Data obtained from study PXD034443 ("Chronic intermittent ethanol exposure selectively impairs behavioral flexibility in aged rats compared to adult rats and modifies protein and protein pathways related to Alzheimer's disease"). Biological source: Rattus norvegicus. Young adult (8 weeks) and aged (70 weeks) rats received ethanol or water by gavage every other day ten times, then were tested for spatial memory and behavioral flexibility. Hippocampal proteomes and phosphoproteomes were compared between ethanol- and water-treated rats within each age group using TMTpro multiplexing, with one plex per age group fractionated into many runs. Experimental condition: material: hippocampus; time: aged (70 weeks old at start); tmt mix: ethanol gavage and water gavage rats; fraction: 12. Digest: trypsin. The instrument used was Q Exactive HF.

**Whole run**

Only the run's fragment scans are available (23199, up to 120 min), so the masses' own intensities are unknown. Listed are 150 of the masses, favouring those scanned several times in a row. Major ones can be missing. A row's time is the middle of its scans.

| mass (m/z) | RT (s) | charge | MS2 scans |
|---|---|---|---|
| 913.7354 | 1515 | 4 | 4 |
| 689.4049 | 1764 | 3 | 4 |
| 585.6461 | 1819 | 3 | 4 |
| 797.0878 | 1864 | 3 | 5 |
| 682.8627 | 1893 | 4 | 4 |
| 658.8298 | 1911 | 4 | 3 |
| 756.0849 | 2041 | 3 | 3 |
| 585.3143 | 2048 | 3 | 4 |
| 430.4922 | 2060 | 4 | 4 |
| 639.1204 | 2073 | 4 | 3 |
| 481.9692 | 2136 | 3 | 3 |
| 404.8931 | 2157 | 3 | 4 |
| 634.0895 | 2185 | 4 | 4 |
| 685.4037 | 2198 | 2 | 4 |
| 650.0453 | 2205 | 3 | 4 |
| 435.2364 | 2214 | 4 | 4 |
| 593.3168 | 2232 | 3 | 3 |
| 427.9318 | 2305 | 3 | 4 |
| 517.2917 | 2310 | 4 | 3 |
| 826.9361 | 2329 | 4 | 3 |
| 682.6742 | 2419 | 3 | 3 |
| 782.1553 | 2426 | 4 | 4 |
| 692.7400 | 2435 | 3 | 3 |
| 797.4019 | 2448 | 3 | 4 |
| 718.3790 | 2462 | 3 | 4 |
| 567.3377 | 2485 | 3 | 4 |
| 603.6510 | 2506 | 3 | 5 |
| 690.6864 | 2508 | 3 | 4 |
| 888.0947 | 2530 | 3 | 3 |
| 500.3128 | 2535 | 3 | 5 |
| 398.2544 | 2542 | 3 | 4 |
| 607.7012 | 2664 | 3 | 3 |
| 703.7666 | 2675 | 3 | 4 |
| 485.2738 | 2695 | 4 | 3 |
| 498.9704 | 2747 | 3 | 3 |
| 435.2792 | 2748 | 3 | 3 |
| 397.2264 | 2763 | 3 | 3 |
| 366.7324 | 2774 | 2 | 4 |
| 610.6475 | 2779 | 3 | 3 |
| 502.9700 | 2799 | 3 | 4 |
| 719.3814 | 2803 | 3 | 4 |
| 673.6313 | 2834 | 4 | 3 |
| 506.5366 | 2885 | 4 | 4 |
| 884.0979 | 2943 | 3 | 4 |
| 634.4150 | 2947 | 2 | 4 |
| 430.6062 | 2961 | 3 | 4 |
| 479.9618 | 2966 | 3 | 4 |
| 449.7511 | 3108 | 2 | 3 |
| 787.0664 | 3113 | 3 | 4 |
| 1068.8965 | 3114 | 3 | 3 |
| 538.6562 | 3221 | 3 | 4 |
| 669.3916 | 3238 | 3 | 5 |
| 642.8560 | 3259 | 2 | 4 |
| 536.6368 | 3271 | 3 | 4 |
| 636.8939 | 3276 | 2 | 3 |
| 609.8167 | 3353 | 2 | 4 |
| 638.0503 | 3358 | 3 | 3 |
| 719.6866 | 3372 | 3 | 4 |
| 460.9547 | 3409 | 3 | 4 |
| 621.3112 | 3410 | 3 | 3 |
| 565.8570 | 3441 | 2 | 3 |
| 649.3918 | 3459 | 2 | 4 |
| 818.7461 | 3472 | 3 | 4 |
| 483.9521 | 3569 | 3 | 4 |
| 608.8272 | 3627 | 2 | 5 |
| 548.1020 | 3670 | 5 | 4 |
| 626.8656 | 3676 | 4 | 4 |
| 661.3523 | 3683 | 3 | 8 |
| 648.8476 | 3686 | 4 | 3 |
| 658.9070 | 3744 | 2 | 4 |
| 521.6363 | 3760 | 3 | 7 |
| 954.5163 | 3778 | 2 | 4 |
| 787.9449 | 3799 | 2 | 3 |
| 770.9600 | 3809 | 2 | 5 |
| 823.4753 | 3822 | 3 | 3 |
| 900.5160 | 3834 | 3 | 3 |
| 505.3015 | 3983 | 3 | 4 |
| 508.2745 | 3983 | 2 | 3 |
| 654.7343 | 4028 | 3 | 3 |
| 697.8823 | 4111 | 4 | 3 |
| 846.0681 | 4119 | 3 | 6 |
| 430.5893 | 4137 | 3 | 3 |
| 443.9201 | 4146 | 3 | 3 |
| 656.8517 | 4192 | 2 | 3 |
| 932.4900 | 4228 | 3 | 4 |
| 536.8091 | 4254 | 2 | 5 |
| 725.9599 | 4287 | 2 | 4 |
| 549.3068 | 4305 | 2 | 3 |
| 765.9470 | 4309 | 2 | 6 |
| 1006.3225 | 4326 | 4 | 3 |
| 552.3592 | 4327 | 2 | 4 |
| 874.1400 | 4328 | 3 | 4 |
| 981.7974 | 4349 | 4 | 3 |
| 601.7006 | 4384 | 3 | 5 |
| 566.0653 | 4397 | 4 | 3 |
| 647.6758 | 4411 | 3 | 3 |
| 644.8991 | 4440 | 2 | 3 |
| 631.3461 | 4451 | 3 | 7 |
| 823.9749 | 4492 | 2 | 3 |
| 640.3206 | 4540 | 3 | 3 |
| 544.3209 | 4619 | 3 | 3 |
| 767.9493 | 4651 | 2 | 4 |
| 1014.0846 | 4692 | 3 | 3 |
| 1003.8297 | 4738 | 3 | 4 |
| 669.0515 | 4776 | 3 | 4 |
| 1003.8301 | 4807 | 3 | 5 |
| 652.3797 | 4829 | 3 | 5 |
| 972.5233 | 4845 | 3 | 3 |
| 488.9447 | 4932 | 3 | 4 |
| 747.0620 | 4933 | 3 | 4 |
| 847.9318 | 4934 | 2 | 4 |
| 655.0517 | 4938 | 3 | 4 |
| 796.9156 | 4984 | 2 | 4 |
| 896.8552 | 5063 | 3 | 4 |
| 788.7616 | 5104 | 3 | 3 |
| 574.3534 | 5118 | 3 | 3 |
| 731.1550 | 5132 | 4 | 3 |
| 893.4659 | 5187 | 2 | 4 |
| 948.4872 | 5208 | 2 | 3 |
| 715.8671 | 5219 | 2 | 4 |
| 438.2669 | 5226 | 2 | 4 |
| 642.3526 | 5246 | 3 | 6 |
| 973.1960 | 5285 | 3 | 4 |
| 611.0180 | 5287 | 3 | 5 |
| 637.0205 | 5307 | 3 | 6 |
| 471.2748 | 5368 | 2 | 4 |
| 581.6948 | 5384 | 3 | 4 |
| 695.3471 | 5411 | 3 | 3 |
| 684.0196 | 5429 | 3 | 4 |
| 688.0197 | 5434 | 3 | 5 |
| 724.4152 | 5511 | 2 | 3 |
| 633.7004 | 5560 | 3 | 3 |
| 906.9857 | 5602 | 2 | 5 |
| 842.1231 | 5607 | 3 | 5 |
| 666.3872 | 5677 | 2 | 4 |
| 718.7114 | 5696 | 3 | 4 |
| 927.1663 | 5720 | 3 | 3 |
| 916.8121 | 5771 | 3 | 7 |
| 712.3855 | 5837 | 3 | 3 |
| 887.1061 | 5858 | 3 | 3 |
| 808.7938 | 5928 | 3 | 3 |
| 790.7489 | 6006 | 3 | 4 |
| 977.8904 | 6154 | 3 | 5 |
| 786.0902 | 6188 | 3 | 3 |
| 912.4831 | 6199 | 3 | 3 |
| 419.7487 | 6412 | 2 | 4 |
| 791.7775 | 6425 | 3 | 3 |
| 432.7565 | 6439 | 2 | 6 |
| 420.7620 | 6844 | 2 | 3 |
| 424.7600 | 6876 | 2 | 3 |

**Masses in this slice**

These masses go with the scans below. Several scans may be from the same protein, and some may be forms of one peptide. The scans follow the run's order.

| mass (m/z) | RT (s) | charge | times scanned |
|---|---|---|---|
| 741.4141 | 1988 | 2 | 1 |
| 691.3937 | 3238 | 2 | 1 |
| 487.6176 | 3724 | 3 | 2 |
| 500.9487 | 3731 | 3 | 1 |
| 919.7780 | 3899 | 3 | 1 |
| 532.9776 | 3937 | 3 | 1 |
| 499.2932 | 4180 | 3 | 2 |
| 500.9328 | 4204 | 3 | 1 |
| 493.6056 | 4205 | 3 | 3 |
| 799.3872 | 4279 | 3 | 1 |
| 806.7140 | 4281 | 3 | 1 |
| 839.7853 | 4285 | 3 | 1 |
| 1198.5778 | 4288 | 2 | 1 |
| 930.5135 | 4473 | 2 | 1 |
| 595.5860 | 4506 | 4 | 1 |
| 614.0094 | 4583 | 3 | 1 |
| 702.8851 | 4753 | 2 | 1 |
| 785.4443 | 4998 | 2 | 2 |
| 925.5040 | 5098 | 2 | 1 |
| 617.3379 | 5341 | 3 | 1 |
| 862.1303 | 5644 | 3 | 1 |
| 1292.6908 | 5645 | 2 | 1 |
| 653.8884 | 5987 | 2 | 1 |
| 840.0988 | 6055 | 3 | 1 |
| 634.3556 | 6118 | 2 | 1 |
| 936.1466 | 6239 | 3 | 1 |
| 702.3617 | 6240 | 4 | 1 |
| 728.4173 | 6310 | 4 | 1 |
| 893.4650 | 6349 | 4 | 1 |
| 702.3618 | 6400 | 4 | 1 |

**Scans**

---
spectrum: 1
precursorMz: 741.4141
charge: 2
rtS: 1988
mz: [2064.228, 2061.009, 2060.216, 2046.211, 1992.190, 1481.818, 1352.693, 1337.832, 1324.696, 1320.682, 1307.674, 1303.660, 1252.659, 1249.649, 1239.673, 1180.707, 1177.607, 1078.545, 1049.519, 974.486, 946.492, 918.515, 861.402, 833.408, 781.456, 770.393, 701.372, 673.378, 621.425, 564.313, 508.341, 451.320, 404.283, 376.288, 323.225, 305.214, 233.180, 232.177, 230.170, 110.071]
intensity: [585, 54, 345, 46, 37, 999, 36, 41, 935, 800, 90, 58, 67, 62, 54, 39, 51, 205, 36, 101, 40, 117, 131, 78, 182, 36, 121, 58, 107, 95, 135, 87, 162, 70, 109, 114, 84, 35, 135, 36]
Ions assigned: {"y(1)": 451.32, "y(2)": 508.34, "y(3)": 621.43, "y(4)": 781.46, "y(5)": 918.52, "y(6)": 1078.55, "b(1)": 404.28, "b(2)": 564.31, "b(3)": 701.37, "b(4)": 861.40, "b(5)": 974.49, "a(1)": 376.29, "a(3)": 673.38, "a(4)": 833.41, "a(5)": 946.49, "parent": 1481.82, "imm H": 110.07, "whole tag": 305.21}
Likeliest peptide: [TMTpro]-VC[Carbamidomethyl]HC[Carbamidomethyl]LGK[TMTpro]
Assignment confidence: 0.99
Protein: Myelin proteolipid protein (Plp1, P60203)

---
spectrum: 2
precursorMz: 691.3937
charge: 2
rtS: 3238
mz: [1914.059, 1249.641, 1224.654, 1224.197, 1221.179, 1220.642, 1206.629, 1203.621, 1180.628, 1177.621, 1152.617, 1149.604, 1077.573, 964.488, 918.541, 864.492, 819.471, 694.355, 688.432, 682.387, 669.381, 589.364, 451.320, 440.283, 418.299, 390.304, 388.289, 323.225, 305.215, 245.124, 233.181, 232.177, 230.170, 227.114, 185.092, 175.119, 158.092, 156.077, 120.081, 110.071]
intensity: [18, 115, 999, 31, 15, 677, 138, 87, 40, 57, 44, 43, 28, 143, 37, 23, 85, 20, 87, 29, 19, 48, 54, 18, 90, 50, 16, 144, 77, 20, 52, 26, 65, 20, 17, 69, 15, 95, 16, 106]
Ions assigned: {"y(1)": 175.12, "y(6)": 694.36, "y(9)": 964.49, "b(1)": 418.30, "b(3)": 589.36, "b(4)": 688.43, "b(5)": 819.47, "b(6)": 918.54, "y(1)-NH3": 158.09, "y(2)-NH3": 245.12, "a(1)": 390.30, "parent-H2O++": 682.39, "whole tag": 305.22}
Likeliest peptide: [TMTpro]-IGNVMVTTSR
Assignment confidence: 0.99
Protein: AVL9 cell migration associated (Avl9, A0A8I5ZNY0)

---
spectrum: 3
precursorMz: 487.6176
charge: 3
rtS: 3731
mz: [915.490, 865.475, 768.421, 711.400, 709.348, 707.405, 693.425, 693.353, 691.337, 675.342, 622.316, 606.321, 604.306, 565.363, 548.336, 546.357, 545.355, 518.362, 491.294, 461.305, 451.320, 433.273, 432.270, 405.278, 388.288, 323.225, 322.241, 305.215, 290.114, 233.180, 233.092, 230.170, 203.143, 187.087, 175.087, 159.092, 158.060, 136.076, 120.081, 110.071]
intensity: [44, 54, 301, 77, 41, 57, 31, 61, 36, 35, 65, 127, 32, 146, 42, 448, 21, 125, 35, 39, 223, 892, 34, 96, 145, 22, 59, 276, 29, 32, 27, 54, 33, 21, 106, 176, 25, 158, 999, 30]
Ions assigned: {"y(1)": 451.32, "y(3)": 711.40, "y(4)": 768.42, "y(5)": 915.49, "b(1)": 433.27, "b(2)": 546.36, "b(3)": 693.43, "a(1)": 405.28, "a(2)": 518.36, "imm F": 120.08, "imm Y": 136.08, "whole tag": 305.22}
Likeliest peptide: [TMTpro]-QIFGD[Dehydrated]YK[TMTpro]
Assignment confidence: 0.60
Not ruled out: something unlisted (confidence 0.40)
Protein: Myelin proteolipid protein (Plp1, P60203), if the peptide is right

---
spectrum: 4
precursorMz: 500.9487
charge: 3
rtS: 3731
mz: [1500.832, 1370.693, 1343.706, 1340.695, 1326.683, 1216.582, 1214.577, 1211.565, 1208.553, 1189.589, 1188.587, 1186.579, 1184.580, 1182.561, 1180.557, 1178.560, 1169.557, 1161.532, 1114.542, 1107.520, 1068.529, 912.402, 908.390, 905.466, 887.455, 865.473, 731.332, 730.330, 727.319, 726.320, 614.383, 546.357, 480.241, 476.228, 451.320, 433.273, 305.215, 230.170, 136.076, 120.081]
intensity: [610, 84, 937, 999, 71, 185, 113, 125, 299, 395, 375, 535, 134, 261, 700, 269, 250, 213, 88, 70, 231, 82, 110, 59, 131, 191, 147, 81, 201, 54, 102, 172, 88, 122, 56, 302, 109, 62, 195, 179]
Ions assigned: {"y(1)": 451.32, "y(2)": 614.38, "b(1)": 433.27, "b(2)": 546.36, "b(5)": 887.46, "parent": 1500.83, "imm F": 120.08, "imm Y": 136.08, "whole tag": 305.22}
Likeliest peptide: [TMTpro]-QIFGDYK[TMTpro] plus a sodium ion in place of a proton (+21.982 Da), site not determined
Assignment confidence: 0.40
Not ruled out: something unlisted (confidence 0.60)
Protein: Myelin proteolipid protein (Plp1, P60203), if the peptide is right

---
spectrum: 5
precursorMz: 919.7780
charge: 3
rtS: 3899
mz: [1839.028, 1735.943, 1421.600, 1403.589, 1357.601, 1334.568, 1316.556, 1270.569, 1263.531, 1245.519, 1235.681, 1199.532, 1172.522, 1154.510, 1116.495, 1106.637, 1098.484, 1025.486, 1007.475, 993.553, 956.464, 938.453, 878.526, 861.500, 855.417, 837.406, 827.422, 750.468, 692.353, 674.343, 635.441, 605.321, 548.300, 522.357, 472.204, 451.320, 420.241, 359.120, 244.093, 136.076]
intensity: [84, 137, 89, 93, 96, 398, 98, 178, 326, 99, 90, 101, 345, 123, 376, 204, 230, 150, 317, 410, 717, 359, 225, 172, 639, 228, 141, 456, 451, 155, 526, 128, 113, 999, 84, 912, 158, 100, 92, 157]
Ions assigned: {"y(1)": 451.32, "y(2)": 522.36, "y(3)": 635.44, "y(4)": 750.47, "y(5)": 878.53, "y(6)": 993.55, "y(7)": 1106.64, "y(8)": 1235.68, "b(1)": 420.24, "b(2)": 548.30, "b(3)": 605.32, "b(4)": 692.35, "b(5)": 855.42, "b(6)": 956.46, "b(7)": 1116.50, "b(8)": 1263.53, "b(9)": 1334.57, "b(10)": 1421.60, "y(5)-NH3": 861.50, "b(4)-H2O": 674.34, "b(5)-H2O": 837.41, "b(6)-H2O": 938.45, "b(7)-H2O": 1098.48, "b(8)-CH4SO": 1199.53, "b(8)-H2O": 1245.52, "b(9)-CH4SO": 1270.57, "b(9)-H2O": 1316.56, "b(10)-CH4SO": 1357.60, "b(10)-H2O": 1403.59, "a(5)": 827.42, "internal DQ": 244.09, "internal DQD": 359.12, "internal LDQD": 472.20, "imm Y": 136.08}
Likeliest peptide: [TMTpro]-DQGSYTC[Carbamidomethyl]M[Oxidation]ASTELDQDLAK[TMTpro]
Assignment confidence: 0.99
Protein: Neurofascin (Nfasc, P97685)

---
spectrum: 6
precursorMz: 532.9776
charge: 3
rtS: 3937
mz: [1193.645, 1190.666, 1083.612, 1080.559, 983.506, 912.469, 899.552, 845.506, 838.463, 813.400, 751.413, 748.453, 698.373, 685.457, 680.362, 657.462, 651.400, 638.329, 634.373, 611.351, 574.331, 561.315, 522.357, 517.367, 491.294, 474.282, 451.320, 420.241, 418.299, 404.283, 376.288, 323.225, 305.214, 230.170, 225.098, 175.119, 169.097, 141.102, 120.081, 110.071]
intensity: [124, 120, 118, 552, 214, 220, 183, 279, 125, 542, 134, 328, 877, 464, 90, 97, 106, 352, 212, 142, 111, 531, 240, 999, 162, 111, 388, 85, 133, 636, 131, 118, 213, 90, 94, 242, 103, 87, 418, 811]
Ions assigned: {"y(1)": 175.12, "y(3)": 474.28, "y(4)": 561.32, "y(5)": 698.37, "y(6)": 813.40, "y(7)": 912.47, "y(8)": 983.51, "y(9)": 1080.56, "y(10)": 1193.65, "b(1)": 404.28, "b(2)": 517.37, "b(4)": 685.46, "b(6)": 899.55, "y(5)-H2O": 680.36, "a(1)": 376.29, "a(4)": 657.46, "internal PA-CO": 141.10, "internal PA": 169.10, "internal HS": 225.10, "imm H": 110.07, "whole tag": 305.21}
Likeliest peptide: [TMTpro]-VLPAVDHSIWR
Assignment confidence: 0.99
Protein: Solute carrier family 35 member C1 (Slc35c1, A0ABK0LWH8)

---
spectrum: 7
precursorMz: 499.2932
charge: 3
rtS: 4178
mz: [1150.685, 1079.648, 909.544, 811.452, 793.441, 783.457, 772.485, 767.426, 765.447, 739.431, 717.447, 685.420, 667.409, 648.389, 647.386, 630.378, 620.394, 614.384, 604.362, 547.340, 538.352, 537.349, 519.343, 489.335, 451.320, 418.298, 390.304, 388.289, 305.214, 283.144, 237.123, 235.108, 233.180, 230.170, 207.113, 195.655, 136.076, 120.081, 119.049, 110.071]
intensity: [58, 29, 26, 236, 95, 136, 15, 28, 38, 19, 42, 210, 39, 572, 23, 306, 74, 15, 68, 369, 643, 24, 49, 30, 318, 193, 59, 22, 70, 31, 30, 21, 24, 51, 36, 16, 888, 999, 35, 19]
Ions assigned: {"y(1)": 451.32, "y(2)": 538.35, "y(3)": 685.42, "b(1)": 418.30, "b(2)": 547.34, "b(3)": 648.39, "b(4)": 811.45, "y(3)-H2O": 667.41, "b(3)-H2O": 630.38, "b(4)-H2O": 793.44, "a(1)": 390.30, "a(2)": 519.34, "a(3)": 620.39, "a(4)": 783.46, "internal FS-CO": 207.11, "internal FS": 235.11, "imm F": 120.08, "imm Y": 136.08, "whole tag": 305.21}
Likeliest peptide: [TMTpro]-IETYFSK[TMTpro]
Assignment confidence: 0.99
Protein: Myelin proteolipid protein (Plp1, P60203)

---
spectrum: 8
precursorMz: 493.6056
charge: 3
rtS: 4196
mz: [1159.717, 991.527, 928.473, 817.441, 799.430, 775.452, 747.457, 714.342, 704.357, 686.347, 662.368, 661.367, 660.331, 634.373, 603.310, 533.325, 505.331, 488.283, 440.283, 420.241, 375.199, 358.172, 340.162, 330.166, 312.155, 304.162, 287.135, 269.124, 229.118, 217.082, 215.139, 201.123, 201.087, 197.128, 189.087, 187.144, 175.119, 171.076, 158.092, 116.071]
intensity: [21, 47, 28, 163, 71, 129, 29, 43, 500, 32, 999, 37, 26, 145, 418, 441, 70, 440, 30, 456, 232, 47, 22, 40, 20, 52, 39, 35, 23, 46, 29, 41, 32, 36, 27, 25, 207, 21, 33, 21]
Ions assigned: {"y(1)": 175.12, "y(2)": 304.16, "y(3)": 375.20, "y(4)": 488.28, "y(5)": 603.31, "y(6)": 704.36, "y(7)": 817.44, "b(1)": 420.24, "b(2)": 533.33, "b(3)": 662.37, "b(4)": 775.45, "b(6)": 991.53, "y(1)-NH3": 158.09, "y(2)-NH3": 287.14, "y(3)-NH3": 358.17, "y(6)-H2O": 686.35, "y(7)-H2O": 799.43, "y(8)-H2O": 928.47, "a(2)": 505.33, "a(3)": 634.37, "a(4)": 747.46, "internal LT-CO": 187.14, "internal TD-CO": 189.09, "internal LT-H2O": 197.13, "internal AE": 201.09, "internal DL-CO": 201.12, "internal LT": 215.14, "internal TD": 217.08, "internal DL": 229.12, "internal LTD-H2O": 312.16, "internal LTD": 330.17}
Likeliest peptide: [TMTpro]-DLELTDLAER
Assignment confidence: 0.99
Protein: Neurofascin (Nfasc, P97685)

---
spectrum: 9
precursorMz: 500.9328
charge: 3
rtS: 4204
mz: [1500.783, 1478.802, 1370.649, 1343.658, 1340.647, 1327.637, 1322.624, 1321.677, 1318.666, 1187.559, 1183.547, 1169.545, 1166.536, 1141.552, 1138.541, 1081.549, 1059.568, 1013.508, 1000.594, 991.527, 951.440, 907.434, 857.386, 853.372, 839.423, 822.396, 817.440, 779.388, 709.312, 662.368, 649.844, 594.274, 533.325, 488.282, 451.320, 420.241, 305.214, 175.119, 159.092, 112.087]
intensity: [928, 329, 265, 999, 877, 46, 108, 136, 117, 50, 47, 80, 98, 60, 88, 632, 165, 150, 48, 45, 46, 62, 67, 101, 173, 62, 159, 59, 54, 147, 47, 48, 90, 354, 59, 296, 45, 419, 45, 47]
Compared with scan 8, this peptide measures about 21.98 Da heavier. Shared peaks include that scan's b(1), b(2), b(3), y(1) and y(4). Moved by the same mass: scan 8's b(6) to 1013.51, y(7) to 839.42.
Ions assigned: {"y(1)": 175.12, "y(4)": 488.28, "y(7)": 839.42, "y(9)": 1081.55, "b(1)": 420.24, "b(2)": 533.33, "b(3)": 662.37, "b(6)": 1013.51, "y(6)-NH3": 709.31, "y(7)-NH3": 822.40, "y(8)-NH3": 951.44, "parent": 1500.78, "imm R-NH3": 112.09, "whole tag": 305.21}
Likeliest peptide: [TMTpro]-DLELTDLAER and a sodium ion in place of a proton (+21.982 Da), position not fixed by the fragments
Assignment confidence: 0.90
Protein: Neurofascin (Nfasc, P97685)

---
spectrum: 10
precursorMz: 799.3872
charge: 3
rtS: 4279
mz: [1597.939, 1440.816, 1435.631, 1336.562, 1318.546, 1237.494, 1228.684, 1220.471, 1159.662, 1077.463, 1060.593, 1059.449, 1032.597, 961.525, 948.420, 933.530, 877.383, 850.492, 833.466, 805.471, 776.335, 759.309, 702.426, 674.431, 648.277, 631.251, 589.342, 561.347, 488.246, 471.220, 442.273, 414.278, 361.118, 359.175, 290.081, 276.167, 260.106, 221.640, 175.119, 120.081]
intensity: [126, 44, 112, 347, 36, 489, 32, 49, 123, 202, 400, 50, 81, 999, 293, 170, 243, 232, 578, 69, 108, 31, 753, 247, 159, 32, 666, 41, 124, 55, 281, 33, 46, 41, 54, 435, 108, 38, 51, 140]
Ions assigned: {"y(1)": 175.12, "y(2)": 276.17, "y(4)": 488.25, "y(5)": 648.28, "y(6)": 776.34, "y(7)": 877.38, "y(8)": 948.42, "y(9)": 1077.46, "y(10)": 1237.49, "y(11)": 1336.56, "y(12)": 1435.63, "b(1)": 442.27, "b(1)++": 221.64, "b(2)": 589.34, "b(3)": 702.43, "b(4)": 833.47, "b(5)": 961.53, "b(6)": 1060.59, "b(7)": 1159.66, "y(4)-NH3": 471.22, "y(5)-NH3": 631.25, "y(6)-NH3": 759.31, "y(9)-H2O": 1059.45, "y(10)-NH3": 1220.47, "y(11)-H2O": 1318.55, "a(1)": 414.28, "a(2)": 561.35, "a(3)": 674.43, "a(4)": 805.47, "a(5)": 933.53, "a(6)": 1032.60, "internal MQ": 260.11, "internal C[Carbamidomethyl]E": 290.08, "internal MQV": 359.18, "internal C[Carbamidomethyl]EA": 361.12, "imm F": 120.08}
Likeliest peptide: [TMTpro]-HFIMQVVC[Carbamidomethyl]EATQC[Carbamidomethyl]PDTR
Assignment confidence: 0.99
Protein: Importin subunit beta-1 (Kpnb1, P52296)

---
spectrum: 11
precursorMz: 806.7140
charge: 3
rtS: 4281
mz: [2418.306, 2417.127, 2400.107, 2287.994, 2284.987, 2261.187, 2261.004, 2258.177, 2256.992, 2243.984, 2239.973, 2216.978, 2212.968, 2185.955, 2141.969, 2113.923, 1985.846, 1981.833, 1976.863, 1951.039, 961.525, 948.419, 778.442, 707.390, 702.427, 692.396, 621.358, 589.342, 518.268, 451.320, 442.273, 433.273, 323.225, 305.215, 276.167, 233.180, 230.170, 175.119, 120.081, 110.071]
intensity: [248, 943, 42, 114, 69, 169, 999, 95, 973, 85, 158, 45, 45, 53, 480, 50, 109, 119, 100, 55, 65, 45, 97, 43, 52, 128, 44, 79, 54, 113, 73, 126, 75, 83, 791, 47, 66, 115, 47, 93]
Ions assigned: {"y(1)": 175.12, "y(2)": 276.17, "y(8)": 948.42, "y(16)": 1976.86, "b(1)": 442.27, "b(2)": 589.34, "b(3)": 702.43, "b(5)": 961.53, "imm H": 110.07, "imm F": 120.08, "whole tag": 305.22}
Likeliest peptide: [TMTpro]-HFIMQVVC[Carbamidomethyl]EATQC[Carbamidomethyl]PDTR + a sodium ion in place of a proton (+21.982 Da) (site open)
Assignment confidence: 0.40
Not ruled out: something unlisted (confidence 0.60)
Protein: Importin subunit beta-1 (Kpnb1, P52296), if the peptide is right

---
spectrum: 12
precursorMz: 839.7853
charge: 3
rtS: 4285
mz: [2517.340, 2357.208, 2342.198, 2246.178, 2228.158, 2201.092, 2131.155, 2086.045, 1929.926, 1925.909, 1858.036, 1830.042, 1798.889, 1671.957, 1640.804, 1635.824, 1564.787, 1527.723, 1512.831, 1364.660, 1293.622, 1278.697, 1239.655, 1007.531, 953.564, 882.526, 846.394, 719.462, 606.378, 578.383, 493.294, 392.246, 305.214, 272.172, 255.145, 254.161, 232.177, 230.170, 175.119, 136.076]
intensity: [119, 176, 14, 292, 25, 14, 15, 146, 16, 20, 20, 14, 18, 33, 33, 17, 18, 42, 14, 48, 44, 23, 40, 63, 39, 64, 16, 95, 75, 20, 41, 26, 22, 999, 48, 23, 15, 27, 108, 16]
Ions assigned: {"y(1)": 175.12, "y(2)": 272.17, "y(6)": 846.39, "y(7)": 1278.70, "y(10)": 1564.79, "y(11)": 1635.82, "y(12)": 1798.89, "b(1)": 392.25, "b(2)": 493.29, "b(3)": 606.38, "b(4)": 719.46, "b(5)": 882.53, "b(6)": 953.56, "b(9)": 1239.66, "b(10)": 1671.96, "b(11)": 1858.04, "b(13)": 2131.16, "b(14)": 2246.18, "y(2)-H2O": 254.16, "y(2)-NH3": 255.15, "b(14)-H2O": 2228.16, "a(3)": 578.38, "a(11)": 1830.04, "parent": 2517.34, "imm Y": 136.08, "whole tag": 305.21}
Likeliest peptide: [TMTpro]-STILYAGNDK[TMTpro]WC[Carbamidomethyl]LDPR
Assignment confidence: 0.99
Protein: Neurotrimin (Ntm, Q62718)

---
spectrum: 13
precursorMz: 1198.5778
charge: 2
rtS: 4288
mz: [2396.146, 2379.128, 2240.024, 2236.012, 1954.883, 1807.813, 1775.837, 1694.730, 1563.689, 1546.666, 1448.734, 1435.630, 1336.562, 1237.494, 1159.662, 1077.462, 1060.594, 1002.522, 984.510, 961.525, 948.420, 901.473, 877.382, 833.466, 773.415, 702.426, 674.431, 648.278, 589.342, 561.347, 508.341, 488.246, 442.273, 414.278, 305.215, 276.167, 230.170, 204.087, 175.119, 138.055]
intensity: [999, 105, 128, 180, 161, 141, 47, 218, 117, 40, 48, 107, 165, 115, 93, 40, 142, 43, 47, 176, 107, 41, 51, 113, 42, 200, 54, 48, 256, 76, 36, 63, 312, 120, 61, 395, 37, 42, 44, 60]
The same neutral mass as scan 10, in a different charge state and at about the same time. Shared peaks include scan 10's y(4), y(5), y(7), y(8), y(9), y(10), y(11) and y(12).
Ions assigned: {"y(1)": 175.12, "y(2)": 276.17, "y(4)": 488.25, "y(5)": 648.28, "y(7)": 877.38, "y(8)": 948.42, "y(9)": 1077.46, "y(10)": 1237.49, "y(11)": 1336.56, "y(12)": 1435.63, "y(13)": 1563.69, "y(14)": 1694.73, "y(15)": 1807.81, "y(16)": 1954.88, "b(1)": 442.27, "b(2)": 589.34, "b(3)": 702.43, "b(4)": 833.47, "b(5)": 961.53, "b(6)": 1060.59, "b(7)": 1159.66, "b(9)": 1448.73, "y(13)-NH3": 1546.67, "a(1)": 414.28, "a(2)": 561.35, "a(3)": 674.43, "parent": 2396.15, "whole tag": 305.22}
Likeliest peptide: [TMTpro]-HFIMQVVC[Carbamidomethyl]EATQC[Carbamidomethyl]PDTR
Assignment confidence: 0.99
Protein: Importin subunit beta-1 (Kpnb1, P52296)

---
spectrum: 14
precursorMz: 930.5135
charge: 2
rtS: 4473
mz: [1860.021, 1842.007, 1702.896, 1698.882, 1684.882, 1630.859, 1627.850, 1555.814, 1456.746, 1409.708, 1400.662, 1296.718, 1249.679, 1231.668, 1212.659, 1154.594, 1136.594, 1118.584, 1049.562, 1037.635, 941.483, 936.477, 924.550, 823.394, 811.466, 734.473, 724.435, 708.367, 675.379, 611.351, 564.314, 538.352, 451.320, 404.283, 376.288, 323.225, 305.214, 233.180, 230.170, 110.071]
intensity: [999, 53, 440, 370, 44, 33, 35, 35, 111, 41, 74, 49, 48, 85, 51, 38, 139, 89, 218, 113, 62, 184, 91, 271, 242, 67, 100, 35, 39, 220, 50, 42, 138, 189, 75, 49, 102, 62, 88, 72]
Ions assigned: {"y(1)": 451.32, "y(2)": 611.35, "y(3)": 724.44, "y(4)": 811.47, "y(5)": 924.55, "y(6)": 1037.64, "y(9)": 1296.72, "y(10)": 1456.75, "b(1)": 404.28, "b(2)": 564.31, "b(4)": 708.37, "b(5)": 823.39, "b(6)": 936.48, "b(7)": 1049.56, "b(8)": 1136.59, "b(9)": 1249.68, "b(10)": 1409.71, "b(8)-H2O": 1118.58, "b(9)-H2O": 1231.67, "a(1)": 376.29, "parent": 1860.02, "whole tag": 305.21}
Likeliest peptide: [TMTpro]-VC[Carbamidomethyl]GSN[Deamidated]LLSIC[Carbamidomethyl]K[TMTpro]
Assignment confidence: 0.99
Protein: Myelin proteolipid protein (Plp1, P60203)

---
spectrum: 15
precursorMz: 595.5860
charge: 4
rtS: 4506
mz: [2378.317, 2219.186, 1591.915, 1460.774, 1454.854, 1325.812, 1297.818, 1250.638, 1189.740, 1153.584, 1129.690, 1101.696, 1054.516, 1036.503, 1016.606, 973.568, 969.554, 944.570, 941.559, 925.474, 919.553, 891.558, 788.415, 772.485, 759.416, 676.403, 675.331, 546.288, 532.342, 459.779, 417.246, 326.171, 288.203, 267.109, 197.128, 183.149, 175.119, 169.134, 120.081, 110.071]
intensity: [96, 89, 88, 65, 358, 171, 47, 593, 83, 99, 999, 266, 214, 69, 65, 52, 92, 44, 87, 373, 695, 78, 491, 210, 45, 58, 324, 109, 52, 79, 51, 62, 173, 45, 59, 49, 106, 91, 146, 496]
Ions assigned: no ion series assigned
Likeliest peptide: no reliable match

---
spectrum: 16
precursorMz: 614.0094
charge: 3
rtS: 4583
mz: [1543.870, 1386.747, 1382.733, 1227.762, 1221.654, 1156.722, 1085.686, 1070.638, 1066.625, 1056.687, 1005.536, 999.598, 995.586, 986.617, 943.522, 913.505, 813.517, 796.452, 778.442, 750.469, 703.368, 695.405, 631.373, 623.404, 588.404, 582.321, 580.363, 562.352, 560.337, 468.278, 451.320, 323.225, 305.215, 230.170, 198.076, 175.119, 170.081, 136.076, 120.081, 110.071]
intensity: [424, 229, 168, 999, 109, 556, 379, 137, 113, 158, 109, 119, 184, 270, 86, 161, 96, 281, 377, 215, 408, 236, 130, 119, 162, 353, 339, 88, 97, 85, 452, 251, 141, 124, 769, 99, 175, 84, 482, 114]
Ions assigned: {"y(1)": 451.32, "y(2)": 580.36, "y(4)": 750.47, "b(1)": 468.28, "b(2)": 582.32, "b(3)": 695.41, "b(4)": 796.45, "b(5)": 943.52, "y(2)-H2O": 562.35, "b(4)-H2O": 778.44, "imm F": 120.08, "imm Y": 136.08, "whole tag": 305.22}
Likeliest peptide: [TMTpro]-YNITFM[Oxidation]GLEK[TMTpro]
Assignment confidence: 0.99
Protein: Histone deacetylase 11 (Hdac11, A0ABK0KYX2)

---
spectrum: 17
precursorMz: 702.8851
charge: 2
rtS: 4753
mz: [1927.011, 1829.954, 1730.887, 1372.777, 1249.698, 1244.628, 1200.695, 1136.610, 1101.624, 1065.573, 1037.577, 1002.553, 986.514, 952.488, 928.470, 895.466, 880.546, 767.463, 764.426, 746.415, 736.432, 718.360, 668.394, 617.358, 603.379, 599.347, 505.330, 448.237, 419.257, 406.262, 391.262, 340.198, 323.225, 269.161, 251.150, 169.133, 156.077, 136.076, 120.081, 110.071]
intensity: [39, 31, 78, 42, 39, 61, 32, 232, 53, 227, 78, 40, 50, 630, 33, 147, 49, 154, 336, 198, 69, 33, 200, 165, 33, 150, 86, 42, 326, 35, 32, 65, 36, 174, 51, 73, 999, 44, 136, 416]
Ions assigned: {"y(1)": 156.08, "y(2)": 269.16, "y(3)": 340.20, "y(9)": 986.51, "b(1)": 419.26, "b(3)": 617.36, "b(4)": 764.43, "b(5)": 895.47, "b(6)": 952.49, "b(7)": 1065.57, "b(8)": 1136.61, "b(9)": 1249.70, "y(2)-H2O": 251.15, "b(3)-H2O": 599.35, "b(4)-H2O": 746.42, "a(1)": 391.26, "a(4)": 736.43, "a(7)": 1037.58, "imm H": 110.07, "imm F": 120.08}
Likeliest peptide: [TMTpro]-NPTFMGLALH
Assignment confidence: 0.99
Protein: AP-2 complex subunit alpha-2 (Ap2a2, P18484)

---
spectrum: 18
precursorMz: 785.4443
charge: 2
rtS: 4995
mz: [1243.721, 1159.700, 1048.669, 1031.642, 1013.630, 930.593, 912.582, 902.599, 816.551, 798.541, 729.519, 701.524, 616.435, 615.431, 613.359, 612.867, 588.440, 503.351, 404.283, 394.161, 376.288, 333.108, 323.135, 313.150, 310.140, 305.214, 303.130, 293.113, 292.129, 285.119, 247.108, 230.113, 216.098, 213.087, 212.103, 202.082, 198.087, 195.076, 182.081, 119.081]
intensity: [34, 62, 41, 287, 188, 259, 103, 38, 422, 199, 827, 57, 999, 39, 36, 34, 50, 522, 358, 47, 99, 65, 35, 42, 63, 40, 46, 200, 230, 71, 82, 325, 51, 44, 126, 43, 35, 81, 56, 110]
Ions assigned: {"y(1)": 182.08, "y(2)": 310.14, "b(1)": 404.28, "b(2)": 503.35, "b(3)": 616.44, "b(4)": 729.52, "b(5)": 816.55, "b(6)": 930.59, "b(7)": 1031.64, "b(8)": 1159.70, "y(2)-H2O": 292.13, "y(2)-NH3": 293.11, "y(3)-NH3": 394.16, "b(5)-H2O": 798.54, "b(6)-H2O": 912.58, "b(7)-H2O": 1013.63, "b(9)-NH3": 1243.72, "a(1)": 376.29, "a(3)": 588.44, "a(4)": 701.52, "a(6)": 902.60, "internal NT-H2O": 198.09, "internal SN": 202.08, "internal TQ-H2O": 212.10, "internal NT": 216.10, "internal TQ": 230.11, "internal SNT-H2O": 285.12, "internal SNT": 303.13, "whole tag": 305.21}
Likeliest peptide: [TMTpro]-VVLLSNTQTQY
Assignment confidence: 0.99
Protein: Neurotrimin (Ntm, Q62718)

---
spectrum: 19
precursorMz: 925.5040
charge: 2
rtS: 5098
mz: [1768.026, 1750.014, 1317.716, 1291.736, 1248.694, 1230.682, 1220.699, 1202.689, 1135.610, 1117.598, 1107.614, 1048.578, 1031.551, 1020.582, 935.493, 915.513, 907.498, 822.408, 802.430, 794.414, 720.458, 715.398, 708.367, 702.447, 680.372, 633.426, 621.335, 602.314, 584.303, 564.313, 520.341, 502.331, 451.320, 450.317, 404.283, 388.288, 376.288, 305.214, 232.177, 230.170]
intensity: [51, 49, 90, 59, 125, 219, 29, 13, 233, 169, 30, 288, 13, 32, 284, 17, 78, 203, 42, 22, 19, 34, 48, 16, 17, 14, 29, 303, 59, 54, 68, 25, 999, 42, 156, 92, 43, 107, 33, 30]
Compared with scan 14, this peptide measures about 10.02 Da lighter. The peaks in common include scan 14's b(1), b(2), b(4) and y(1).
Ions assigned: {"y(1)": 451.32, "y(2)": 602.31, "y(3)": 715.40, "y(4)": 802.43, "y(5)": 915.51, "b(1)": 404.28, "b(2)": 564.31, "b(3)": 621.34, "b(4)": 708.37, "b(5)": 822.41, "b(6)": 935.49, "b(7)": 1048.58, "b(8)": 1135.61, "b(9)": 1248.69, "y(2)-H2O": 584.30, "b(7)-NH3": 1031.55, "b(8)-H2O": 1117.60, "b(9)-H2O": 1230.68, "a(1)": 376.29, "a(4)": 680.37, "a(5)": 794.41, "a(6)": 907.50, "a(7)": 1020.58, "a(8)": 1107.61, "a(9)": 1220.70, "whole tag": 305.21}
Likeliest peptide: [TMTpro]-VC[Carbamidomethyl]GSNLLSIC[Trioxidation]K[TMTpro]
Assignment confidence: 0.90
Protein: Myelin proteolipid protein (Plp1, P60203)

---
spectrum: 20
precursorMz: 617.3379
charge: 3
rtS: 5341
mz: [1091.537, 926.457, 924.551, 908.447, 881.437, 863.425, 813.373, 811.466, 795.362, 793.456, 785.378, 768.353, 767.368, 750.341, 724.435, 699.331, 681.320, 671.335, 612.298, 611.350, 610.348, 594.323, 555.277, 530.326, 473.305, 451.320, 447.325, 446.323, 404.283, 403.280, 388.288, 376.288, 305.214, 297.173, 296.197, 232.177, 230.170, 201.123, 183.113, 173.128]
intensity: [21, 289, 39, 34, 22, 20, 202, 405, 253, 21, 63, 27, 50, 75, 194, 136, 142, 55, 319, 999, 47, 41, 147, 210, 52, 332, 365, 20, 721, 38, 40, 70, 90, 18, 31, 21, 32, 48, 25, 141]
Compared with scan 14, this peptide measures about 10.02 Da lighter. Shared peaks include that scan's b(1), y(1), y(2), y(3), y(4) and y(5). Moved by the same mass: scan 14's b(5) to 813.37, b(6) to 926.46.
Ions assigned: {"y(1)": 451.32, "y(2)": 611.35, "y(3)": 724.44, "y(4)": 811.47, "y(5)": 924.55, "b(1)": 404.28, "b(2)": 555.28, "b(3)": 612.30, "b(4)": 699.33, "b(5)": 813.37, "b(6)": 926.46, "y(2)-NH3": 594.32, "y(4)-H2O": 793.46, "b(4)-H2O": 681.32, "b(5)-H2O": 795.36, "b(6)-H2O": 908.45, "a(1)": 376.29, "a(4)": 671.34, "a(5)": 785.38, "internal LS-CO": 173.13, "internal LS-H2O": 183.11, "internal LS": 201.12, "whole tag": 305.21}
Likeliest peptide: [TMTpro]-VC[Trioxidation]GSNLLSIC[Carbamidomethyl]K[TMTpro]
Assignment confidence: 0.90
Protein: Myelin proteolipid protein (Plp1, P60203)

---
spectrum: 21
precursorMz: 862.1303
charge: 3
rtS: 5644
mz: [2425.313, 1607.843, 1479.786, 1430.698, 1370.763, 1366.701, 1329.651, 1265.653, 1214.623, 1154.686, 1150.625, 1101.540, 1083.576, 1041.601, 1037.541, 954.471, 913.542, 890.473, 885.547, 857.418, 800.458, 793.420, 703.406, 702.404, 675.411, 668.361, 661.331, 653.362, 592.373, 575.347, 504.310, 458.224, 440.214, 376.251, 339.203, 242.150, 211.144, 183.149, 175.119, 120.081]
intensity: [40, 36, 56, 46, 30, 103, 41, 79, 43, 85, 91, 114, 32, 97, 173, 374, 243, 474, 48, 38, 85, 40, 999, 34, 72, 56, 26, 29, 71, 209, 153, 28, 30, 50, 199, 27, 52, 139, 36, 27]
Ions assigned: {"y(1)": 175.12, "y(5)": 653.36, "y(7)": 857.42, "y(8)": 954.47, "y(9)": 1101.54, "y(10)": 1214.62, "y(11)": 1329.65, "y(12)": 1430.70, "b(1)": 376.25, "b(2)": 504.31, "b(3)": 575.35, "b(4)": 703.41, "b(5)": 800.46, "b(6)": 913.54, "b(7)": 1041.60, "b(8)": 1154.69, "b(10)": 1370.76, "y(7)-CH4SO": 793.42, "y(8)-CH4SO": 890.47, "y(9)-CH4SO": 1037.54, "y(10)-CH4SO": 1150.63, "y(11)-CH4SO": 1265.65, "y(12)-CH4SO": 1366.70, "y(13)-CH4SO": 1479.79, "y(14)-CH4SO": 1607.84, "a(4)": 675.41, "a(6)": 885.55, "internal PI-CO": 183.15, "internal PI": 211.14, "internal IQ": 242.15, "internal QPI": 339.20, "internal QLTD": 458.22, "internal PIQLTD": 668.36, "imm F": 120.08}
Likeliest peptide: [TMTpro]-AQAQPIQLTDLFPGM[Oxidation]TYTLR
Assignment confidence: 0.99
Protein: Neurofascin (Nfasc, P97685)

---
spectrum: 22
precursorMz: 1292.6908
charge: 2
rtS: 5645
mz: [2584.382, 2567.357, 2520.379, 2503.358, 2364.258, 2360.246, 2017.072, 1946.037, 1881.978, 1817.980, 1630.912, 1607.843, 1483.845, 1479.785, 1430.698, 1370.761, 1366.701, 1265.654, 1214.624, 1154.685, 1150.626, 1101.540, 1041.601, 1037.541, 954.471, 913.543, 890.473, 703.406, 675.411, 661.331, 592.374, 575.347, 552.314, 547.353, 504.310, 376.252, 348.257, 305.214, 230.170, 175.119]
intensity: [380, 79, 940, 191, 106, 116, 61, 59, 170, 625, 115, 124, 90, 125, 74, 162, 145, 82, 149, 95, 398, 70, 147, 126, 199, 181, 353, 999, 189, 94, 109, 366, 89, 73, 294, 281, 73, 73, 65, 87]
The same neutral mass as scan 21, in a different charge state and at about the same time. Shared peaks include that scan's b(7), b(8), b(10), y(1), y(8), y(9), y(10) and y(12).
Ions assigned: {"y(1)": 175.12, "y(4)": 552.31, "y(8)": 954.47, "y(9)": 1101.54, "y(10)": 1214.62, "y(12)": 1430.70, "y(16)": 1881.98, "b(1)": 376.25, "b(2)": 504.31, "b(3)": 575.35, "b(4)": 703.41, "b(6)": 913.54, "b(7)": 1041.60, "b(8)": 1154.69, "b(10)": 1370.76, "b(11)": 1483.85, "b(12)": 1630.91, "y(8)-CH4SO": 890.47, "y(9)-CH4SO": 1037.54, "y(10)-CH4SO": 1150.63, "y(11)-CH4SO": 1265.65, "y(12)-CH4SO": 1366.70, "y(13)-CH4SO": 1479.79, "y(14)-CH4SO": 1607.84, "y(16)-CH4SO": 1817.98, "y(17)-CH4SO": 1946.04, "y(18)-CH4SO": 2017.07, "a(1)": 348.26, "a(3)": 547.35, "a(4)": 675.41, "parent": 2584.38, "whole tag": 305.21}
Likeliest peptide: [TMTpro]-AQAQPIQLTDLFPGM[Oxidation]TYTLR
Assignment confidence: 0.98
Protein: Neurofascin (Nfasc, P97685)

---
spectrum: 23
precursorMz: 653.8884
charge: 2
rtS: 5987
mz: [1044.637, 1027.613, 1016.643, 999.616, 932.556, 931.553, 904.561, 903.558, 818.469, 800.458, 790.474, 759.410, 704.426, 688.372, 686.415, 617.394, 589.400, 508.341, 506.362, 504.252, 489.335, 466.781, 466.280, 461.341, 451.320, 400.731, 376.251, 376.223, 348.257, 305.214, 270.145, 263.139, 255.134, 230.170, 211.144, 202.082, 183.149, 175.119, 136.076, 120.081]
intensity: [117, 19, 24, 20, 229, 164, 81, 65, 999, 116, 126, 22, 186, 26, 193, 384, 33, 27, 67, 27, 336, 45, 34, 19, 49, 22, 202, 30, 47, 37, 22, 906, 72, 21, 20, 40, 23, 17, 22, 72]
Ions assigned: {"y(2)": 263.14, "y(3)": 376.22, "b(1)": 376.25, "b(2)": 489.34, "b(3)": 617.39, "b(4)": 704.43, "b(5)": 818.47, "b(6)": 931.55, "b(7)": 1044.64, "b(4)-H2O": 686.42, "b(5)-H2O": 800.46, "b(7)-NH3": 1027.61, "a(1)": 348.26, "a(2)": 461.34, "a(3)": 589.40, "a(5)": 790.47, "a(6)": 903.56, "a(7)": 1016.64, "internal LP-CO": 183.15, "internal SN": 202.08, "internal LP": 211.14, "imm F": 120.08, "whole tag": 305.21}
Likeliest peptide: [TMTpro]-ALQSNILPF
Assignment confidence: 0.99
Protein: Importin subunit beta-1 (Kpnb1, P52296)

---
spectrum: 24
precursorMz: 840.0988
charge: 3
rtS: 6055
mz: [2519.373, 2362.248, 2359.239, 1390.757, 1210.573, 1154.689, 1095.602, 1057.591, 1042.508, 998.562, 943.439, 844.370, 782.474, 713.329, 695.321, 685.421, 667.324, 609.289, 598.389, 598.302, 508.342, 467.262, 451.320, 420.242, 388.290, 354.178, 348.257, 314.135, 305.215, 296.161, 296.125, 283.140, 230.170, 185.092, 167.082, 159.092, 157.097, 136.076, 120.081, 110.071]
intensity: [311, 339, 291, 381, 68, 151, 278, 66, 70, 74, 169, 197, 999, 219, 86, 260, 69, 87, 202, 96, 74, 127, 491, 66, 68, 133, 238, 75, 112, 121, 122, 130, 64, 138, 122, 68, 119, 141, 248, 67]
Ions assigned: {"y(1)": 451.32, "b(8)-H2O": 1210.57, "imm F": 120.08, "imm Y": 136.08, "imm W": 159.09, "whole tag": 305.22}
Likeliest peptide: [TMTpro]-SWAFSDTEAAMAFAYLK[TMTpro] via the M+1 peak
Assignment confidence: 0.60
Not ruled out: something unlisted (confidence 0.40)
Protein: tRNA (34-2'-O)-methyltransferase regulator WDR6 (Wdr6, Q5XFW6), if the peptide is right

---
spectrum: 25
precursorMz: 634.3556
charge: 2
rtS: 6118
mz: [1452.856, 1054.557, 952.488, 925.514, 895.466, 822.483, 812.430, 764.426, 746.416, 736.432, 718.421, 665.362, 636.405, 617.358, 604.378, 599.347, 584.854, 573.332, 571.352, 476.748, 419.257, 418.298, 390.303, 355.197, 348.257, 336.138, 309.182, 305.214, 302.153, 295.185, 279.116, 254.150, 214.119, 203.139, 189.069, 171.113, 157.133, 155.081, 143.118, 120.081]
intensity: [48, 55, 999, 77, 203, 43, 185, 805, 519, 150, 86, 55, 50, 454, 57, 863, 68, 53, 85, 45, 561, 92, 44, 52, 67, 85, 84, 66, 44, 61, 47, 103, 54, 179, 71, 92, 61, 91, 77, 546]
Compared with scan 17, this peptide measures about 137.06 Da lighter. The peaks in common include that scan's b(1), b(3), b(4), b(5) and b(6). Moved by the same mass: that scan's y(3) to 203.14 (y(2) here).
Ions assigned: {"y(2)": 203.14, "b(1)": 419.26, "b(3)": 617.36, "b(4)": 764.43, "b(5)": 895.47, "b(6)": 952.49, "b(3)-H2O": 599.35, "b(4)-H2O": 746.42, "a(4)": 736.43, "internal GL-CO": 143.12, "internal GL": 171.11, "internal MG": 189.07, "internal FM": 279.12, "internal MGL": 302.15, "internal FMG": 336.14, "imm F": 120.08, "whole tag": 305.21}
Likeliest peptide: [TMTpro]-NPTFMGLAL
Assignment confidence: 0.99
Protein: AP-2 complex subunit alpha-2 (Ap2a2, P18484)

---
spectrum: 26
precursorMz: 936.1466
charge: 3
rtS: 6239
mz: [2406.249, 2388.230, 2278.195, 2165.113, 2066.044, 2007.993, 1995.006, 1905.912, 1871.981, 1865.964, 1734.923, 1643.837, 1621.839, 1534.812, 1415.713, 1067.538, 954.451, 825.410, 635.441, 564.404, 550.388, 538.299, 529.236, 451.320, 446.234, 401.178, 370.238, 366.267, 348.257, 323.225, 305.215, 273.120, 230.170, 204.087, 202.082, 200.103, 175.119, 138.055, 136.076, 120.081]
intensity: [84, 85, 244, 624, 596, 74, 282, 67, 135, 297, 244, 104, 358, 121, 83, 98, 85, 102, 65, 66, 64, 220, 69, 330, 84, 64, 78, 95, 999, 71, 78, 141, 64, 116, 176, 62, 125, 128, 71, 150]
Ions assigned: {"y(1)": 175.12, "y(4)": 538.30, "y(7)": 825.41, "y(8)": 954.45, "y(9)": 1067.54, "b(16)-NH3": 2066.04, "imm Y": 136.08, "whole tag": 305.22}
Likeliest peptide: [TMTpro]-SNAQQIVAEMLSYLETADYSIR
Assignment confidence: 0.60
Not ruled out: something unlisted (confidence 0.40)
Protein: AP-2 complex subunit alpha-2 (Ap2a2, P18484), if the peptide is right

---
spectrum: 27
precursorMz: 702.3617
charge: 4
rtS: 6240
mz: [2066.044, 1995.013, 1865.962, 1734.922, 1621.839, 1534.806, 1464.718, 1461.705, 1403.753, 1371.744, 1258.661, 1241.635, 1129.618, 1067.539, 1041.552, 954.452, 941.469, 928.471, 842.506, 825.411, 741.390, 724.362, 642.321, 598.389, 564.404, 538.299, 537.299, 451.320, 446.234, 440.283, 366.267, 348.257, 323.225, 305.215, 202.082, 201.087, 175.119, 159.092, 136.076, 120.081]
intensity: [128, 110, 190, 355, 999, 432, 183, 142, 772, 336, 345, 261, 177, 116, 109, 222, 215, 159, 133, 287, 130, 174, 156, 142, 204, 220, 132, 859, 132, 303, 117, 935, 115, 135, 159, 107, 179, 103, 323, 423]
Ions assigned: {"y(1)": 175.12, "y(4)": 538.30, "y(6)": 724.36, "y(7)": 825.41, "y(8)": 954.45, "y(9)": 1067.54, "b(16)-NH3": 2066.04, "imm Y": 136.08, "whole tag": 305.22}
Likeliest peptide: [TMTpro]-SNAQQIVAEMLSYLETADYSIR
Assignment confidence: 0.90
Protein: AP-2 complex subunit alpha-2 (Ap2a2, P18484)

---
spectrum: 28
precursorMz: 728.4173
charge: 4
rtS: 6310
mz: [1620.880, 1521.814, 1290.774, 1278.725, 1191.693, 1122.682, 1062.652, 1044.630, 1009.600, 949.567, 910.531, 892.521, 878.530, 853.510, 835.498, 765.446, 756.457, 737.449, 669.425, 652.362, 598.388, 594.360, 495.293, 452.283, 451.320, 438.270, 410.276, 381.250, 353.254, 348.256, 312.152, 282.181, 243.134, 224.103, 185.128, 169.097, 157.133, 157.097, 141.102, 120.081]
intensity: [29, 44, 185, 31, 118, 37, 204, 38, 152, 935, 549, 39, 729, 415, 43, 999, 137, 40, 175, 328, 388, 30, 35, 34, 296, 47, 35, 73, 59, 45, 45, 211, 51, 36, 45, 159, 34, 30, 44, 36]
Ions assigned: {"y(1)": 451.32, "y(2)": 598.39, "y(3)": 669.43, "y(4)": 756.46, "y(5)": 853.51, "y(6)": 910.53, "y(7)": 1009.60, "y(8)": 1122.68, "y(10)": 1290.77, "b(1)": 452.28, "b(3)": 652.36, "b(4)": 765.45, "b(5)": 878.53, "b(6)": 949.57, "b(7)": 1062.65, "b(8)": 1191.69, "b(9)": 1278.73, "b(12)": 1521.81, "b(13)": 1620.88, "y(5)-H2O": 835.50, "y(6)-H2O": 892.52, "a(4)": 737.45, "internal PA-CO": 141.10, "internal GV": 157.10, "internal LA-CO": 157.13, "internal PA": 169.10, "internal LA": 185.13, "internal EL": 243.13, "internal PAL": 282.18, "internal VPAL": 381.25, "internal PALVG": 438.27, "imm F": 120.08}
Likeliest peptide: [TMTpro]-FAELLALESEGGVPALVGPSAFK[TMTpro]
Assignment confidence: 0.99
Protein: Netrin receptor UNC5A (Unc5a, O08721)

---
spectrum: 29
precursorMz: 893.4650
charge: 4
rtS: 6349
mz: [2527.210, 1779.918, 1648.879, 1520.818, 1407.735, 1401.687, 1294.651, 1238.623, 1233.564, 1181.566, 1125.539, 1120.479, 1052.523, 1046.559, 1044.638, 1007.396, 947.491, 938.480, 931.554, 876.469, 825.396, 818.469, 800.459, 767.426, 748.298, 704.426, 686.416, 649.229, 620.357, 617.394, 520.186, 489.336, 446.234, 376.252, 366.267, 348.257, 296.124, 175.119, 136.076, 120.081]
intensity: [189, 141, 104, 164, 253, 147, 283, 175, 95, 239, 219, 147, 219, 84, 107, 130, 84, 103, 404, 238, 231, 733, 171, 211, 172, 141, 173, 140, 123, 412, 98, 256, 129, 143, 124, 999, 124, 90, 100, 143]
Relative to scan 23, the neutral mass is about 2264.07 Da heavier. Shared peaks include that scan's b(1), b(2), b(3), b(4), b(5), b(6) and b(7). Shifted by that mass: that scan's y(2) to 2527.21 (y(21) here).
Ions assigned: {"y(1)": 175.12, "y(7)": 825.40, "y(8)": 938.48, "y(9)": 1052.52, "y(10)": 1181.57, "y(11)": 1294.65, "y(12)": 1407.74, "y(13)": 1520.82, "y(14)": 1648.88, "y(15)": 1779.92, "y(21)": 2527.21, "b(1)": 376.25, "b(2)": 489.34, "b(3)": 617.39, "b(4)": 704.43, "b(5)": 818.47, "b(6)": 931.55, "b(7)": 1044.64, "b(4)-H2O": 686.42, "b(5)-H2O": 800.46, "a(1)": 348.26, "internal PFC[Carbamidomethyl]D": 520.19, "internal PFC[Carbamidomethyl]DE": 649.23, "internal PFC[Carbamidomethyl]DEV": 748.30, "imm F": 120.08}
Likeliest peptide: [TMTpro]-ALQSNILPFC[Carbamidomethyl]DEVMQLLLENLGNENVHR
Assignment confidence: 0.99
Protein: Importin subunit beta-1 (Kpnb1, P52296)

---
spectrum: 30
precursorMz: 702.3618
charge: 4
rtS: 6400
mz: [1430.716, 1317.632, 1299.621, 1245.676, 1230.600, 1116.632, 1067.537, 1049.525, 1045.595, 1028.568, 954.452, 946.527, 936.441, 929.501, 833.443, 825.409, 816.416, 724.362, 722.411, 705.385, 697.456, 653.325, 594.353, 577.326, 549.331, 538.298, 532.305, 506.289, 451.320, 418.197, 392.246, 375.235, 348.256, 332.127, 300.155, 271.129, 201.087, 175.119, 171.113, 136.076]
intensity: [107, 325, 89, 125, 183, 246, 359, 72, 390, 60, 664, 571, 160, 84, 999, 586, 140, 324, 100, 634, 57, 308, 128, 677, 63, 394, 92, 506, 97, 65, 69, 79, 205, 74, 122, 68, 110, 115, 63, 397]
Same precursor as scan 27, but 3 min later. Recurring here: that scan's y(1), y(4), y(6), y(7), y(8) and y(9).
Ions assigned: {"y(1)": 175.12, "y(3)": 375.24, "y(4)": 538.30, "y(5)": 653.33, "y(6)": 724.36, "y(7)": 825.41, "y(8)": 954.45, "y(9)": 1067.54, "y(10)": 1230.60, "y(11)": 1317.63, "y(12)": 1430.72, "b(1)": 392.25, "b(2)": 506.29, "b(3)": 577.33, "b(4)": 705.39, "b(5)": 833.44, "b(6)": 946.53, "b(7)": 1045.60, "b(8)": 1116.63, "b(9)": 1245.68, "y(8)-H2O": 936.44, "y(9)-H2O": 1049.53, "y(11)-H2O": 1299.62, "b(5)-NH3": 816.42, "b(6)-NH3": 929.50, "b(7)-NH3": 1028.57, "a(3)": 549.33, "internal VA": 171.11, "internal AE": 201.09, "internal VAE": 300.16, "internal AEM": 332.13, "imm Y": 136.08}
Likeliest peptide: [TMTpro]-SNAQQIVAEMLSYLETADYSIR
Assignment confidence: 0.99
Protein: AP-2 complex subunit alpha-2 (Ap2a2, P18484)

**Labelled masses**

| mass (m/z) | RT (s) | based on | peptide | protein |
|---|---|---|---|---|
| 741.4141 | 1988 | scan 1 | [TMTpro]-VC[Carbamidomethyl]HC[Carbamidomethyl]LGK[TMTpro] | Plp1 |
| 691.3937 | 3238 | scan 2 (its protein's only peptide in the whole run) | [TMTpro]-IGNVMVTTSR | Avl9 (rests on one peptide) |
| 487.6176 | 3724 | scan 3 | [TMTpro]-QIFGD[Dehydrated]YK[TMTpro] (uncertain) | Plp1, if the peptide is right |
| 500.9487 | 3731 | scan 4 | [TMTpro]-QIFGDYK[TMTpro], carrying a sodium ion in place of a proton (+21.982 Da) at an undetermined site (only a guess) | Plp1, if the peptide is right |
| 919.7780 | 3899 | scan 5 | [TMTpro]-DQGSYTC[Carbamidomethyl]M[Oxidation]ASTELDQDLAK[TMTpro] | Nfasc |
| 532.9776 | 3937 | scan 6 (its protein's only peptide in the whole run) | [TMTpro]-VLPAVDHSIWR | Slc35c1 (rests on one peptide) |
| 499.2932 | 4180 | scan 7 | [TMTpro]-IETYFSK[TMTpro] | Plp1 |
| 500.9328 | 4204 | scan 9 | [TMTpro]-DLELTDLAER, carrying a sodium ion in place of a proton (+21.982 Da) at an undetermined site | Nfasc |
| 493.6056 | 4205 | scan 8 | [TMTpro]-DLELTDLAER | Nfasc |
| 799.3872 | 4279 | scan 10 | [TMTpro]-HFIMQVVC[Carbamidomethyl]EATQC[Carbamidomethyl]PDTR | Kpnb1 |
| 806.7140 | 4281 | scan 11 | [TMTpro]-HFIMQVVC[Carbamidomethyl]EATQC[Carbamidomethyl]PDTR plus a sodium ion in place of a proton (+21.982 Da), site not determined (only a guess) | Kpnb1, if the peptide is right |
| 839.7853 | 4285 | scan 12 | [TMTpro]-STILYAGNDK[TMTpro]WC[Carbamidomethyl]LDPR | Ntm |
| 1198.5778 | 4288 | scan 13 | [TMTpro]-HFIMQVVC[Carbamidomethyl]EATQC[Carbamidomethyl]PDTR | Kpnb1 |
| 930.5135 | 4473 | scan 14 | [TMTpro]-VC[Carbamidomethyl]GSN[Deamidated]LLSIC[Carbamidomethyl]K[TMTpro] | Plp1 |
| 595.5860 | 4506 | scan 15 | not assigned | - |
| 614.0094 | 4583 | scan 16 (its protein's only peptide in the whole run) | [TMTpro]-YNITFM[Oxidation]GLEK[TMTpro] | Hdac11 (rests on one peptide) |
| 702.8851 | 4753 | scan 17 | [TMTpro]-NPTFMGLALH | Ap2a2 |
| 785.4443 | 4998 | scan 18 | [TMTpro]-VVLLSNTQTQY | Ntm |
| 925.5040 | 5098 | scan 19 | [TMTpro]-VC[Carbamidomethyl]GSNLLSIC[Trioxidation]K[TMTpro] | Plp1 |
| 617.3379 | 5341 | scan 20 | [TMTpro]-VC[Trioxidation]GSNLLSIC[Carbamidomethyl]K[TMTpro] | Plp1 |
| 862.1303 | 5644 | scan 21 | [TMTpro]-AQAQPIQLTDLFPGM[Oxidation]TYTLR | Nfasc |
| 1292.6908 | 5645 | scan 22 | [TMTpro]-AQAQPIQLTDLFPGM[Oxidation]TYTLR | Nfasc |
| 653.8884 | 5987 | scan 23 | [TMTpro]-ALQSNILPF | Kpnb1 |
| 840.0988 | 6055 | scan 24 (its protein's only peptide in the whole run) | [TMTpro]-SWAFSDTEAAMAFAYLK[TMTpro] via the M+1 peak (uncertain) | Wdr6, if the peptide is right (rests on one peptide) |
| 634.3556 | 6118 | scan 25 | [TMTpro]-NPTFMGLAL | Ap2a2 |
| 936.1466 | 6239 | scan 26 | [TMTpro]-SNAQQIVAEMLSYLETADYSIR (uncertain) | Ap2a2, if the peptide is right |
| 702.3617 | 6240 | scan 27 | [TMTpro]-SNAQQIVAEMLSYLETADYSIR | Ap2a2 |
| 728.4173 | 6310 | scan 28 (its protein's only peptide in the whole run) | [TMTpro]-FAELLALESEGGVPALVGPSAFK[TMTpro] | Unc5a (rests on one peptide) |
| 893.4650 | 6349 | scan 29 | [TMTpro]-ALQSNILPFC[Carbamidomethyl]DEVMQLLLENLGNENVHR | Kpnb1 |
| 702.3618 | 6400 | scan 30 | [TMTpro]-SNAQQIVAEMLSYLETADYSIR | Ap2a2 |

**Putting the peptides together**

- Scans 1, 7, 14, 19 and 20: 3 peptides of Myelin proteolipid protein (Plp1, P60203). These scans cover residues 47-53, 138-144 and 219-229 of its 277 residues. Scans 3 and 4 may belong here too.
- Scans 5, 8, 9, 21 and 22: 3 peptides of Neurofascin (Nfasc, P97685). These scans cover residues 586-604, 633-642 and 1057-1076 of its 1240 residues.
- Scans 10, 13, 23 and 29: 3 peptides of Importin subunit beta-1 (Kpnb1, P52296). These scans cover residues 215-231 and 679-706 of its 875 residues. Scan 11 may belong here too.
- Scans 12 and 18: 2 peptides of Neurotrimin (Ntm, Q62718). These scans cover residues 72-98 of its 344 residues.
- Scans 17, 25, 27 and 30: 3 peptides of AP-2 complex subunit alpha-2 (Ap2a2, P18484). These scans cover residues 124-133 and 399-420 of its 938 residues. Scan 26 may belong here too.